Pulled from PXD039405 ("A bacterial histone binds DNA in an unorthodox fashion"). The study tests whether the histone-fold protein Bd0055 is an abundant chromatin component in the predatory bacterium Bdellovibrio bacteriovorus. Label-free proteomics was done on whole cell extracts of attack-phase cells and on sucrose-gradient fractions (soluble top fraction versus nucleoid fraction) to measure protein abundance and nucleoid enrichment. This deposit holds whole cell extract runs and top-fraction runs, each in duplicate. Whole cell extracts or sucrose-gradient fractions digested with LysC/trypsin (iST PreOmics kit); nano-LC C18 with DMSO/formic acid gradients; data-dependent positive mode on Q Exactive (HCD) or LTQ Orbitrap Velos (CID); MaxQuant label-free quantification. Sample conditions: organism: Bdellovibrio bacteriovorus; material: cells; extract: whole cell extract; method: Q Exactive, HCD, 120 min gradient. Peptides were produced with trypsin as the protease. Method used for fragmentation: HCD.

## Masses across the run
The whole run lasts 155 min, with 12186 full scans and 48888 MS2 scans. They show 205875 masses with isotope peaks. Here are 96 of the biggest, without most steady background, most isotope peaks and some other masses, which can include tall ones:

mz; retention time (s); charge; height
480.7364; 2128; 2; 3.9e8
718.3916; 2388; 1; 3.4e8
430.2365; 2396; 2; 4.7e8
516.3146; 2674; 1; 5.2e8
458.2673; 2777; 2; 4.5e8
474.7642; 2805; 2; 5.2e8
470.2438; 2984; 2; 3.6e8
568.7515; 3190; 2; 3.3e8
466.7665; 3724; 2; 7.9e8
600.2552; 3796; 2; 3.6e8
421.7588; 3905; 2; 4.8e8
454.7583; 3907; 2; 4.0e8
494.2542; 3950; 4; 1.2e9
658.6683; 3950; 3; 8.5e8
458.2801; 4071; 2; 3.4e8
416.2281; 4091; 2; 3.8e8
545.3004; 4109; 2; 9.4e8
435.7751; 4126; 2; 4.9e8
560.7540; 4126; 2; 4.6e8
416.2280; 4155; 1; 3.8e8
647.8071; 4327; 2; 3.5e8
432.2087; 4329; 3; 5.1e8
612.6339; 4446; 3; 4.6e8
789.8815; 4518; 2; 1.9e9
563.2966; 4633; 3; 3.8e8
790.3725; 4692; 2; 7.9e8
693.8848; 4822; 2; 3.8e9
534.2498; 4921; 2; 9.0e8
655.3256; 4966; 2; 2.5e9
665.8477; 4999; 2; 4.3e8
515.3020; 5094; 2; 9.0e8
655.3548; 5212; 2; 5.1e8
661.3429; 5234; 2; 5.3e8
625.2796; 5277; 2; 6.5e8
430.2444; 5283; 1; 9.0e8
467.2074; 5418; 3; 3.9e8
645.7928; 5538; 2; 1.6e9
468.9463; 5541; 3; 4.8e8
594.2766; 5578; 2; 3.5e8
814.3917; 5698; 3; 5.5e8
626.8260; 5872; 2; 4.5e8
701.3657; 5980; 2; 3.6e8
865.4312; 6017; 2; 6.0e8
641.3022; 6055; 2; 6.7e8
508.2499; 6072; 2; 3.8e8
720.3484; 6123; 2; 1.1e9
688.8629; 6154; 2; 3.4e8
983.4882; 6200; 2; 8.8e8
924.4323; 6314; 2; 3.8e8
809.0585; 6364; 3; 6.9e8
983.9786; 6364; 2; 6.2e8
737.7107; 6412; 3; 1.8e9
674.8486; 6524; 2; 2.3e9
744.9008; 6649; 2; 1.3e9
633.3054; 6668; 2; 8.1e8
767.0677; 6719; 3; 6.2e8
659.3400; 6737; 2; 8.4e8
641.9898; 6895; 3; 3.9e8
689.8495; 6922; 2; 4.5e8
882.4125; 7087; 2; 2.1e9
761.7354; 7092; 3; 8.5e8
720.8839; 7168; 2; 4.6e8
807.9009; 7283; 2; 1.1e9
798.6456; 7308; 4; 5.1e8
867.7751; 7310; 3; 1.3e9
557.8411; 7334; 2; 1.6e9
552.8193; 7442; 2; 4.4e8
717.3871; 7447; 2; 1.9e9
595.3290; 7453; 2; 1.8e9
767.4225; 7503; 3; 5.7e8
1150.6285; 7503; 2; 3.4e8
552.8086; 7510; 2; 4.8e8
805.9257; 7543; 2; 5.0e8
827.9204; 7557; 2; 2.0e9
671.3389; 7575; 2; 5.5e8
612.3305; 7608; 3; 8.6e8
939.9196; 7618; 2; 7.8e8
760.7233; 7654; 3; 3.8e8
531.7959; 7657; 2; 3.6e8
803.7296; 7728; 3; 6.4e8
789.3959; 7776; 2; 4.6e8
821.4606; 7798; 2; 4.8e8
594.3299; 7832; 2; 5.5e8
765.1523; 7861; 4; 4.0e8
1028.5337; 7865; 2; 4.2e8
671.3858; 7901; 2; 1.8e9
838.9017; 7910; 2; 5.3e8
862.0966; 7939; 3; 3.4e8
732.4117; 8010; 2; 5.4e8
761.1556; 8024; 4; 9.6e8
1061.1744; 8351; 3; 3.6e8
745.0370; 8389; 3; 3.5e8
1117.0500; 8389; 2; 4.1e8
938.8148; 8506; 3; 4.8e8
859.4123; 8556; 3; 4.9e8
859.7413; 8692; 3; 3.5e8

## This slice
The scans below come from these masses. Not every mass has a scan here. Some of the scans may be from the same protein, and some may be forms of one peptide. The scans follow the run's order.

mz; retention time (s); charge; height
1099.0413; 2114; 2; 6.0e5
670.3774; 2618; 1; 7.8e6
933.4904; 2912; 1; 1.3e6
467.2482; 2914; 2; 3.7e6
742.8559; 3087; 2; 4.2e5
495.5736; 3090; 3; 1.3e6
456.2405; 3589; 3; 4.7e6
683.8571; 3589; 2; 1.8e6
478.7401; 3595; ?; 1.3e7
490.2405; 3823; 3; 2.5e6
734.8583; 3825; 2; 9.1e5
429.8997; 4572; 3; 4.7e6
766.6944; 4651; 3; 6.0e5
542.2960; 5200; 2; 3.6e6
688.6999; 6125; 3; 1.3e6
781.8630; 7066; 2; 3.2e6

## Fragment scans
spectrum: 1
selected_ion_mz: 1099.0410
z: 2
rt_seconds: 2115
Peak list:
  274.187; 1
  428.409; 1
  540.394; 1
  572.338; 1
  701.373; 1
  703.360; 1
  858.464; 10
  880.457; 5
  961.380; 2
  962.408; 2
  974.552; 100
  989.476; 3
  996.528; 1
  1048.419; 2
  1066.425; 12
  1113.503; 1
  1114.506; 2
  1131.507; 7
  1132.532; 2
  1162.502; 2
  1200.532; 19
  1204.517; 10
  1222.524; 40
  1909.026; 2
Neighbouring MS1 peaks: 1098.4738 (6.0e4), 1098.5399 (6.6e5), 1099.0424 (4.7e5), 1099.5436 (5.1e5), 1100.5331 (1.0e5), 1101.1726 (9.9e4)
Hits: none found

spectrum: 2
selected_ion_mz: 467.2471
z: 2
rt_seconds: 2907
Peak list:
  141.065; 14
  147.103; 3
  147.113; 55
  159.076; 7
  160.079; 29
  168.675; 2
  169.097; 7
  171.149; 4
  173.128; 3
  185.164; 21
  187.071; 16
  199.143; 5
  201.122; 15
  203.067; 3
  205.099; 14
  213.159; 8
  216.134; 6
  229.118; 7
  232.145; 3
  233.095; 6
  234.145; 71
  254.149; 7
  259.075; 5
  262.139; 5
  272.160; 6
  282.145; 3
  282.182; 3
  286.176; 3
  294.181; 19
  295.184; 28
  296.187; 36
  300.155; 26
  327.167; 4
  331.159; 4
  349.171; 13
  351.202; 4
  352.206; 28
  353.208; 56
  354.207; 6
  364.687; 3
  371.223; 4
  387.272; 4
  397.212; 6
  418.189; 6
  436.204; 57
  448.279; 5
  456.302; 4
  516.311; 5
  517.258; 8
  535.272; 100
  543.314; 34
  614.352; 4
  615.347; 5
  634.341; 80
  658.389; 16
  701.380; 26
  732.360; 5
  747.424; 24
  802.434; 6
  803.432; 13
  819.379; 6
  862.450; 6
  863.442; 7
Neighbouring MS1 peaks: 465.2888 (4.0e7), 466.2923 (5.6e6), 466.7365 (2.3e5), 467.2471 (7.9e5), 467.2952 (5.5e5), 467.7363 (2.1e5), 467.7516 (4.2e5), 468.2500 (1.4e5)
Hits:
- ADIVVSDSK (99%)
Matched peaks:
147.11: y(1)
159.08: a(2)
171.15: internal VV-CO
185.16: internal IV-CO
187.07: b(2)
199.14: internal VV
201.12: internal DI-CO
203.07: internal SD
213.16: internal IV
216.13: y(2)-H2O
229.12: internal DI
234.15: y(2)
272.16: a(3)
282.15: b(3)-H2O
286.18: internal VVS
300.16: b(3)
331.16: y(3)-H2O
349.17: y(3)
418.19: y(4)-H2O
436.20: y(4)
517.26: y(5)-H2O
535.27: y(5)
634.34: y(6)
747.42: y(7)
862.45: y(8)

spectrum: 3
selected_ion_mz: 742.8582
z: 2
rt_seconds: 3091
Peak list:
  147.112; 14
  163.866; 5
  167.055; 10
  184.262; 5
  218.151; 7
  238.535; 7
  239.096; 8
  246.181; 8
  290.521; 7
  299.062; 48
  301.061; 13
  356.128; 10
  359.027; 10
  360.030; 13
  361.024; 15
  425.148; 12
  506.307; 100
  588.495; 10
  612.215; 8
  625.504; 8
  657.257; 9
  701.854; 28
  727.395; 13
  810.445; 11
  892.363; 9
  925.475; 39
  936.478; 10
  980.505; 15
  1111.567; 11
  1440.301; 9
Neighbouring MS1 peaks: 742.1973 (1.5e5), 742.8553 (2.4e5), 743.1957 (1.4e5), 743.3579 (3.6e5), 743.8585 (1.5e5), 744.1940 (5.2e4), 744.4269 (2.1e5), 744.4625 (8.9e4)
Hits:
- EPM[Oxidation]SVDAHNELVK (90%)
Matched peaks:
147.11: y(1)
246.18: y(2)
356.13: b(3)-H2O
657.26: b(6)-H2O
810.45: y(7)
925.48: y(8)
1111.57: y(10)

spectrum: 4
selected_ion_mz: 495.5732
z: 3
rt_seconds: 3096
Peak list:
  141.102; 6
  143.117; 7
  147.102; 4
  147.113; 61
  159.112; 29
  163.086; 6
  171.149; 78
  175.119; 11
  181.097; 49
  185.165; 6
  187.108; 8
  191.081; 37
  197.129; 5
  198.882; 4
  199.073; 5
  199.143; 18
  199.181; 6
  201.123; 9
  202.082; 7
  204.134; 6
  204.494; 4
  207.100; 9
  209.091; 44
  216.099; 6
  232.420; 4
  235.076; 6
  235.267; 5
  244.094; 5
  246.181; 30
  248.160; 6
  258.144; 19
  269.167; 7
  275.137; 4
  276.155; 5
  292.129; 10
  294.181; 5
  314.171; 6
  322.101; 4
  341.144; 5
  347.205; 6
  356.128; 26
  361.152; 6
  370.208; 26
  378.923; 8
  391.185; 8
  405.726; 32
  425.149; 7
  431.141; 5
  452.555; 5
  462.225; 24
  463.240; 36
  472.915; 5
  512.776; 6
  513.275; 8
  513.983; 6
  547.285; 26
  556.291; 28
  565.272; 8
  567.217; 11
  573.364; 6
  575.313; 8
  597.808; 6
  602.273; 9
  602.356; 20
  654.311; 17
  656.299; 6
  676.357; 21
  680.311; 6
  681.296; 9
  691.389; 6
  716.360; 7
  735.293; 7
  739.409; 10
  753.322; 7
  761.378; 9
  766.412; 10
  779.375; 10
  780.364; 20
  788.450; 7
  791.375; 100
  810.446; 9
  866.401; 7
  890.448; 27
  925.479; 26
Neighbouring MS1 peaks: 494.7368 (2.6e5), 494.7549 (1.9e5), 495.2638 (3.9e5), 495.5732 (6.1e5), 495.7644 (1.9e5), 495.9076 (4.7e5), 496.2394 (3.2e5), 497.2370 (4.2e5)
The same neutral mass as scan 3, in a different charge state and at about the same time. Shared peaks include scan 3's y(1), y(2), y(7) and y(8).
Hits:
- EPM[Oxidation]SVDAHNELVK (99%)
Matched peaks:
147.11: y(1)
209.09: b(2)-H2O
246.18: y(2)
356.13: b(3)-H2O
370.21: y(6)++
405.73: y(7)++
463.24: y(8)++
512.78: y(9)++
513.28: y(9)++ iso1
547.29: y(10)-H2O++
556.29: y(10)++
602.36: y(5)
739.41: y(6)
810.45: y(7)
925.48: y(8)
Likely co-fragmented peptide: VVDTLADEK/2 at m/z 495.26, with b(2) 199.14, y(2) 276.16, b(3) 314.17, y(3) 391.19, y(7) 791.38, y(8) 890.45

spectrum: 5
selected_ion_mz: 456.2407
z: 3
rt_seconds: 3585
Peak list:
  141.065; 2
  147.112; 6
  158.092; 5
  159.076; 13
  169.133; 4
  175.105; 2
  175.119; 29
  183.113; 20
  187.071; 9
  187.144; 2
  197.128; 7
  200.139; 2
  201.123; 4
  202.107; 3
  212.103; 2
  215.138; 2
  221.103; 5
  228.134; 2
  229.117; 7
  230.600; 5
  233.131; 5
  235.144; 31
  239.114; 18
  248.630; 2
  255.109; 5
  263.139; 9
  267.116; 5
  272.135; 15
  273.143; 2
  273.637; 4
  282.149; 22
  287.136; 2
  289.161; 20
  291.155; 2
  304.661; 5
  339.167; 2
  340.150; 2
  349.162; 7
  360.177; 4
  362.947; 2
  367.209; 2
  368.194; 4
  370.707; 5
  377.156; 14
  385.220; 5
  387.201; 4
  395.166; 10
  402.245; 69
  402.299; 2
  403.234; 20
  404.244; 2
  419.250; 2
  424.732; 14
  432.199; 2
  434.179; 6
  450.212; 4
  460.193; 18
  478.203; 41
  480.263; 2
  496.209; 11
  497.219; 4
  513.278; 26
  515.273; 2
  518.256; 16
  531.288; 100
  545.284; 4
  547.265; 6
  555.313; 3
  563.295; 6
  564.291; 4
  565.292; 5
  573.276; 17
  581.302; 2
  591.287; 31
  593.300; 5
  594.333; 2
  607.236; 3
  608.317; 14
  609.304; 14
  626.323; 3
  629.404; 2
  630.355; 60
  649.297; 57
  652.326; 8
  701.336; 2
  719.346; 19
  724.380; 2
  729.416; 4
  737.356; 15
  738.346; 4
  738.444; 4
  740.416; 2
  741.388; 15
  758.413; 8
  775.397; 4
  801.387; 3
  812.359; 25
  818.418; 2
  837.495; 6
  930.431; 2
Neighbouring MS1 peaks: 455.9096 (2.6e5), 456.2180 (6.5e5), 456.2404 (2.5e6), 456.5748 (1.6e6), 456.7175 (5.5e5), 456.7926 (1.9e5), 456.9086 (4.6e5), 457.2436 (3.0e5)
Hits:
- EQHTLQVELNR (99%)
Matched peaks:
158.09: y(1)-NH3
175.12: y(1)
187.14: internal TL-CO
197.13: internal TL-H2O
200.14: internal QV-CO
201.12: internal VE-CO
215.14: internal TL
221.10: internal HT-H2O
228.13: internal QV
229.12: internal VE
239.11: internal HT
272.14: y(2)-NH3
289.16: y(2)
360.18: b(6)-H2O++
370.71: y(6)-H2O++
377.16: b(3)-H2O
385.22: y(3)-NH3
395.17: b(3)
402.25: y(3)
478.20: b(4)-H2O
496.21: b(4)
513.28: y(4)-H2O
531.29: y(4)
581.30: a(5)
591.29: b(5)-H2O
609.30: b(5)
630.36: y(5)
719.35: b(6)-H2O
737.36: b(6)
741.39: y(6)-NH3
758.41: y(6)
818.42: b(7)-H2O

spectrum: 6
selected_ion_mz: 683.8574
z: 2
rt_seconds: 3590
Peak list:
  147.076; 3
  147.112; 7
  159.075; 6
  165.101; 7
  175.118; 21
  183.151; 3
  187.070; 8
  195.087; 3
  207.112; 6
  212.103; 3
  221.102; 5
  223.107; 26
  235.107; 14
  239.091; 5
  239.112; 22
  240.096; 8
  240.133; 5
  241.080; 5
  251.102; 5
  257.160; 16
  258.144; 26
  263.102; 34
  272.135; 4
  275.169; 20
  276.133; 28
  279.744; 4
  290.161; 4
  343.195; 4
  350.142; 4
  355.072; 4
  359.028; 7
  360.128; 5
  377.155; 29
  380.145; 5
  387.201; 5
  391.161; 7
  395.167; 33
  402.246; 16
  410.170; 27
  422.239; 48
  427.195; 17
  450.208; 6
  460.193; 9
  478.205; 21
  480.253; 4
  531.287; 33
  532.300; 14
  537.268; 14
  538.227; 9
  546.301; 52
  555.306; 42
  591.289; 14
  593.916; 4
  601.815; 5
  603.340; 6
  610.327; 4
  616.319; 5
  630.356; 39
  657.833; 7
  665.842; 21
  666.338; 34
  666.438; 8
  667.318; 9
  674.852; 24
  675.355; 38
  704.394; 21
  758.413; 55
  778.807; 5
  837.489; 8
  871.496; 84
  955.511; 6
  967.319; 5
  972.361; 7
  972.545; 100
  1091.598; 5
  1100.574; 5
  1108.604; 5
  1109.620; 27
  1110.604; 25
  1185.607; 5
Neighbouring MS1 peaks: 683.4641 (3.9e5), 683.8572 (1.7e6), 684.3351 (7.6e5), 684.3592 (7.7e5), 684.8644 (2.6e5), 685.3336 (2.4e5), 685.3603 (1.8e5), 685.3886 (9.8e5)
The same neutral mass as scan 5, in a different charge state and at about the same time. The peaks in common include that scan's b(3), y(1), y(3), y(4), y(5) and y(6).
Hits:
- EQHTLQVELNR (99%)
Matched peaks:
175.12: y(1)
221.10: internal HT-H2O
239.11: internal HT
240.10: b(2)-H2O
241.08: b(2)-NH3
272.14: y(2)-NH3
343.20: internal TLQ
377.16: b(3)-H2O
395.17: b(3)
402.25: y(3)
478.21: b(4)-H2O
480.25: internal QHTL
531.29: y(4)
546.30: y(9)-H2O++
555.31: y(9)++
591.29: b(5)-H2O
610.33: y(10)-H2O++
630.36: y(5)
674.85: precursor-H2O++
675.36: precursor-H2O++ iso1
758.41: y(6)
871.50: y(7)
955.51: y(8)-NH3
972.55: y(8)
1091.60: y(9)-H2O

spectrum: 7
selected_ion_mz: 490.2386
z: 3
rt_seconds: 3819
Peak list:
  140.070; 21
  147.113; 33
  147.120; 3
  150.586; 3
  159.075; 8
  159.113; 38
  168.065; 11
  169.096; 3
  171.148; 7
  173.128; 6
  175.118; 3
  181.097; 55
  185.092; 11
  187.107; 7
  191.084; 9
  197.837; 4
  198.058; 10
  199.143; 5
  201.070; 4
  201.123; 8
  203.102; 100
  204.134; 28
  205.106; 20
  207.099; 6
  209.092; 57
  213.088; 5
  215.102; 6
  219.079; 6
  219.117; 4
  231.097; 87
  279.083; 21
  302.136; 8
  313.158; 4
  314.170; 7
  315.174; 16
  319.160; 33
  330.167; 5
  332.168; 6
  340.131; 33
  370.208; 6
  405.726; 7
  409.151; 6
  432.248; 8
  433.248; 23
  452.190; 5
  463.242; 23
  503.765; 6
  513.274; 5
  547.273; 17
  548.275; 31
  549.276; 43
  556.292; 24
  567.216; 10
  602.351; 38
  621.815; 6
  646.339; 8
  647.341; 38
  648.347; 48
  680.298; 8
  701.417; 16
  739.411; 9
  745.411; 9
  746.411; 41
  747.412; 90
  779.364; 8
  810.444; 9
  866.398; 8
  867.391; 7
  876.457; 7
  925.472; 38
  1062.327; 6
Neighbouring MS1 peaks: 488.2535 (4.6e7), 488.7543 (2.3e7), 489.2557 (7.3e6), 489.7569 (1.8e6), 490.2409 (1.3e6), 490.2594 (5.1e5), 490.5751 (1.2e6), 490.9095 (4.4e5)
Against scan 4, the neutral mass is about 16.00 Da lighter. The peaks in common include scan 4's y(5), y(6), y(6)++, y(7), y(7)++, y(8), y(8)++ and y(10)++.
Hits:
- EPMSVDAHNELVK (90%)
Matched peaks:
147.11: y(1)
209.09: b(2)-H2O
302.14: internal SVD
340.13: b(3)-H2O
370.21: y(6)++
405.73: y(7)++
452.19: internal AHNE
463.24: y(8)++
503.77: y(9)-H2O++
556.29: y(10)++
602.35: y(5)
621.82: y(11)++
739.41: y(6)
810.44: y(7)
925.47: y(8)

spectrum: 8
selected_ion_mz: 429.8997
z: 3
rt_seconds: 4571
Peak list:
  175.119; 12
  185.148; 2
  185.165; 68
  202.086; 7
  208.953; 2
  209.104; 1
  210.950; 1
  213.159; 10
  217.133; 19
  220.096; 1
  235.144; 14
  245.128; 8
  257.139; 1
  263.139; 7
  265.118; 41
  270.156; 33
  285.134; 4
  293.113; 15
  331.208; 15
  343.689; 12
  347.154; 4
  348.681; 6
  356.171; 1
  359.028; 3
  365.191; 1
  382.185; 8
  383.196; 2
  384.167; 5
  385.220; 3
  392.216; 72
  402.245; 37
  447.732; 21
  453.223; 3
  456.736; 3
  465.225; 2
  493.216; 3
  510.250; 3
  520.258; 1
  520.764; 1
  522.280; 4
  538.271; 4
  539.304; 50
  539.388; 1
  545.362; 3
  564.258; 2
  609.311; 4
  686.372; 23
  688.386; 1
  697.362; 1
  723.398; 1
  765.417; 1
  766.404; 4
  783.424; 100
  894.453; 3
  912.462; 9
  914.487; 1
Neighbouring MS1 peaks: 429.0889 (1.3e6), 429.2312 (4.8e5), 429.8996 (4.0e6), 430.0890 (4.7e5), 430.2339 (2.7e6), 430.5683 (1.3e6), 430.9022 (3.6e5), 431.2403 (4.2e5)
Hits:
- LVYEPFHAGVR (99%)
Matched peaks:
175.12: y(1)
185.17: a(2)
209.10: internal HA
213.16: b(2)
217.13: internal PF-CO
235.14: internal VY-CO
245.13: internal PF
257.14: internal FH-CO
263.14: internal VY
265.12: internal YE-CO
270.16: y(5)++
285.13: internal FH
293.11: internal YE
331.21: y(3)
343.69: y(6)++
356.17: internal FHA
365.19: internal HAGV
382.19: internal PFH
385.22: y(4)-NH3
392.22: y(7)++
402.25: y(4)
447.73: y(8)-H2O++
453.22: internal PFHA
456.74: y(8)++
522.28: y(5)-NH3
538.27: y(9)++
539.30: y(5)
609.31: internal PFHAGV
686.37: y(6)
766.40: y(7)-NH3
783.42: y(7)
894.45: y(8)-H2O
912.46: y(8)

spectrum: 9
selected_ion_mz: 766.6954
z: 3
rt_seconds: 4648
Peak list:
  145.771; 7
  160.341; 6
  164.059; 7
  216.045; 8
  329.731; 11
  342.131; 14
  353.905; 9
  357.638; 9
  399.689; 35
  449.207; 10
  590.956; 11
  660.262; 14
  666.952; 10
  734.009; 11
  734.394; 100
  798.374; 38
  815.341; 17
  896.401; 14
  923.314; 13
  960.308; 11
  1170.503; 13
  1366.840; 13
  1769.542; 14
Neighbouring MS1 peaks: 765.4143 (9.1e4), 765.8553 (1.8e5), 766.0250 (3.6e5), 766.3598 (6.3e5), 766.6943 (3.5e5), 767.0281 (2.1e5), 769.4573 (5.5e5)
Hits:
- VPEDVDATSVIGNSNPAGM[Oxidation]HNR at M+2 (60%)
Matched peaks:
342.13: internal PED
399.69: y(7)++
798.37: y(7)
896.40: b(9)-H2O
1170.50: y(11)

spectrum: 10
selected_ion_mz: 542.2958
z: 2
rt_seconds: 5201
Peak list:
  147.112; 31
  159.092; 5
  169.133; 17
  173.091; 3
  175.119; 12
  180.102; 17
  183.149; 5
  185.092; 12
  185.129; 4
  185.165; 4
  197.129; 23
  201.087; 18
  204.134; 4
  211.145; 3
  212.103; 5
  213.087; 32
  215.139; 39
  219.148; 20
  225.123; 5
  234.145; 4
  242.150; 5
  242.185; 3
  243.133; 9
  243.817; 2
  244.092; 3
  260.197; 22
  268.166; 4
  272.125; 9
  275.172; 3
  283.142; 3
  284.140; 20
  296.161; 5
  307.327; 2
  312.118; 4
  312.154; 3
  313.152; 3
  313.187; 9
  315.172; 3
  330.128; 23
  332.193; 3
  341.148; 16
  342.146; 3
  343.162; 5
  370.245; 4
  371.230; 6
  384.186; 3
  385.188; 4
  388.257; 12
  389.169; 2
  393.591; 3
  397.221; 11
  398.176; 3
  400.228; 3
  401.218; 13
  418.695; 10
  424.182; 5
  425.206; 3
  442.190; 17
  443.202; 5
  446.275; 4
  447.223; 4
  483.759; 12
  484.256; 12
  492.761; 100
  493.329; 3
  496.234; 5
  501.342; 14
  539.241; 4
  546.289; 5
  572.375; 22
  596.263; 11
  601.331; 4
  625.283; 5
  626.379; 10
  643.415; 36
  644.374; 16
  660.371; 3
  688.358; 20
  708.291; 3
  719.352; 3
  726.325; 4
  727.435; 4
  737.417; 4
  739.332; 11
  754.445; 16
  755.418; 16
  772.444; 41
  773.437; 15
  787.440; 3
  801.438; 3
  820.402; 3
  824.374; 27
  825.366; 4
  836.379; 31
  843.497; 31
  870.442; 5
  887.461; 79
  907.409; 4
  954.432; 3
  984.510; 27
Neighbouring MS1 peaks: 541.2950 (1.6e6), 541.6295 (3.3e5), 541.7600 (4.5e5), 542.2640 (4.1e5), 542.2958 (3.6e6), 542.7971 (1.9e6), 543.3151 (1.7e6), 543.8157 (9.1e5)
Hits:
- VPDQTPWLK (99%)
Matched peaks:
147.11: y(1)
159.09: immonium W
169.13: a(2)
197.13: b(2)
242.19: y(2)-H2O
260.20: y(2)
312.15: b(3)
341.15: internal PDQ
385.19: internal TPW
397.22: internal PWL
442.19: internal PDQT
446.28: y(3)
483.76: y(8)-H2O++
484.26: y(8)-H2O++ iso1
492.76: y(8)++
539.24: internal PDQTP
644.37: y(5)
870.44: y(7)-NH3
887.46: y(7)
984.51: y(8)

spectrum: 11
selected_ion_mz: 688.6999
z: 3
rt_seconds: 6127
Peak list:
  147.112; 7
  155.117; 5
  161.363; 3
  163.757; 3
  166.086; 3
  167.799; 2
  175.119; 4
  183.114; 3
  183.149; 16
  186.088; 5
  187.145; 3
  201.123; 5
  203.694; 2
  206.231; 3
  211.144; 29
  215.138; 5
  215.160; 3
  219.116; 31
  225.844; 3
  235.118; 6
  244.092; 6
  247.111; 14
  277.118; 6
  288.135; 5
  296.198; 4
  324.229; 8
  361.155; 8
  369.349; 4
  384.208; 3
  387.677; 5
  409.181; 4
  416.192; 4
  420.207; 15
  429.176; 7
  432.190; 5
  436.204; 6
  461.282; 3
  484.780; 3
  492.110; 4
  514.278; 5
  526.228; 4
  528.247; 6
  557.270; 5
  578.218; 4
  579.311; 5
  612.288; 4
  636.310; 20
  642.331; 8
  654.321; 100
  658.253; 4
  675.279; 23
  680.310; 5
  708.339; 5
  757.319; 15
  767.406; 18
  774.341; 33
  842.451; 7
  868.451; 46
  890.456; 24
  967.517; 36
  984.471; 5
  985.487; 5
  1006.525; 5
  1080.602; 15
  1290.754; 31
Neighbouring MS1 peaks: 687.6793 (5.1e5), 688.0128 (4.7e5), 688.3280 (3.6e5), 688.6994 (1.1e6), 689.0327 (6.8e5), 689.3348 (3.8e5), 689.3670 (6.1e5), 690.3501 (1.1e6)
Hits:
- M[Oxidation]VNANEVPLIVTIPHSGEK (99%)
Matched peaks:
147.11: y(1)
183.11: b(2)-CH4SO
183.15: internal PL-CO
186.09: internal NA
187.15: internal TI-CO
201.12: internal VT
211.14: internal PL
215.14: internal TI
219.12: a(2)
235.12: internal PH
244.09: internal NE
247.11: b(2)
324.23: internal PLI
361.16: b(3)
384.21: y(7)++
420.21: y(4)
429.18: internal NANE
432.19: b(4)
557.27: y(5)
636.31: y(6)-H2O
654.32: y(6)
658.25: b(6)-NH3
675.28: b(6)
757.32: b(7)-NH3
767.41: y(7)
774.34: b(7)
868.45: y(8)
967.52: y(9)
984.47: b(9)
1080.60: y(10)
1290.75: y(12)

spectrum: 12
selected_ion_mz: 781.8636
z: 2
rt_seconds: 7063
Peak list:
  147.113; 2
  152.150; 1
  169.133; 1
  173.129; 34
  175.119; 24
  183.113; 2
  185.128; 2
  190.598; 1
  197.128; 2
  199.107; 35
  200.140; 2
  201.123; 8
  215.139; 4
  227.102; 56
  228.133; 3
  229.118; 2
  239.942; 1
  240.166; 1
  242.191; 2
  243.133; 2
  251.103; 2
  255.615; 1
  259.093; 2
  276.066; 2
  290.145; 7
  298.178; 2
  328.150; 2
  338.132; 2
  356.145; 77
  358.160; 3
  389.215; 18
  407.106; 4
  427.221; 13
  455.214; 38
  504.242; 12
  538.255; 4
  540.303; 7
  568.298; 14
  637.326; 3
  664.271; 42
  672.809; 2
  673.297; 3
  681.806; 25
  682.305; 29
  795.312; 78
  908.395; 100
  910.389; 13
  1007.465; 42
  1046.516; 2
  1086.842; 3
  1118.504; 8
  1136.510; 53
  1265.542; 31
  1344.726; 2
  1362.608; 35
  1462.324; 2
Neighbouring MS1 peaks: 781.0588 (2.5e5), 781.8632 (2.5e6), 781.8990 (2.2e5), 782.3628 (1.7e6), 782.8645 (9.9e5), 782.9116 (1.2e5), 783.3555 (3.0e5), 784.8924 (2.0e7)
Hits:
- SLPEEVLMC[Carbamidomethyl]DVDR (99%)
Matched peaks:
173.13: a(2)
175.12: y(1)
183.11: b(2)-H2O
199.11: internal PE-CO
201.12: b(2)
227.10: internal PE
229.12: internal EV
259.09: internal EE
276.07: internal C[Carbamidomethyl]D
290.15: y(2)
298.18: b(3)
338.13: internal PEE-H2O
356.15: internal PEE
358.16: internal EEV
389.22: y(3)
407.11: internal MC[Carbamidomethyl]D
427.22: b(4)
455.21: internal PEEV
504.24: y(4)
538.26: b(5)-H2O
568.30: internal PEEVL
637.33: b(6)-H2O
664.27: y(5)
672.81: y(11)-H2O++
673.30: y(11)-NH3++
681.81: y(11)++
682.31: y(11)++ iso1
795.31: y(6)
908.40: y(7)
1007.47: y(8)
1118.50: y(9)-H2O
1136.51: y(9)
1265.54: y(10)
1362.61: y(11)

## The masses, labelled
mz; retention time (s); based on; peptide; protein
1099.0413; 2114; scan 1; unknown; -
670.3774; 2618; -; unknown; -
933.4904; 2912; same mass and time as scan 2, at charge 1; ADIVVSDSK; Putative formiminoglutamase (Q6MMM4)
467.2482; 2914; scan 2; ADIVVSDSK; Putative formiminoglutamase (Q6MMM4)
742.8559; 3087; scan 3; EPM[Oxidation]SVDAHNELVK; Putative formiminoglutamase (Q6MMM4)
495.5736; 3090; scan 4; EPM[Oxidation]SVDAHNELVK; Putative formiminoglutamase (Q6MMM4)
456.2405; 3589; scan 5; EQHTLQVELNR; Putative formiminoglutamase (Q6MMM4)
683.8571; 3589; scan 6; EQHTLQVELNR; Putative formiminoglutamase (Q6MMM4)
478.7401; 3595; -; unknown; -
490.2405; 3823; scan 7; EPMSVDAHNELVK; Putative formiminoglutamase (Q6MMM4)
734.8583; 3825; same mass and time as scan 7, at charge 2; EPMSVDAHNELVK; Putative formiminoglutamase (Q6MMM4)
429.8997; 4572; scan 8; LVYEPFHAGVR; Putative formiminoglutamase (Q6MMM4)
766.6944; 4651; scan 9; VPEDVDATSVIGNSNPAGM[Oxidation]HNR at M+2 (uncertain); Putative formiminoglutamase (Q6MMM4), if the peptide is right
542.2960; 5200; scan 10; VPDQTPWLK; Putative formiminoglutamase (Q6MMM4)
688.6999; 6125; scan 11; M[Oxidation]VNANEVPLIVTIPHSGEK; Putative formiminoglutamase (Q6MMM4)
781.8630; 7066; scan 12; SLPEEVLMC[Carbamidomethyl]DVDR; Putative formiminoglutamase (Q6MMM4)

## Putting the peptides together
- Scans 2, 3, 4, 5, 6, 7, 8, 10, 11 and 12: 7 peptides of Putative formiminoglutamase (Bd1603, Q6MMM4). These scans cover residues 15-55, 124-147, 185-193 and 237-247 of its 285 residues. Scan 9 may belong here too.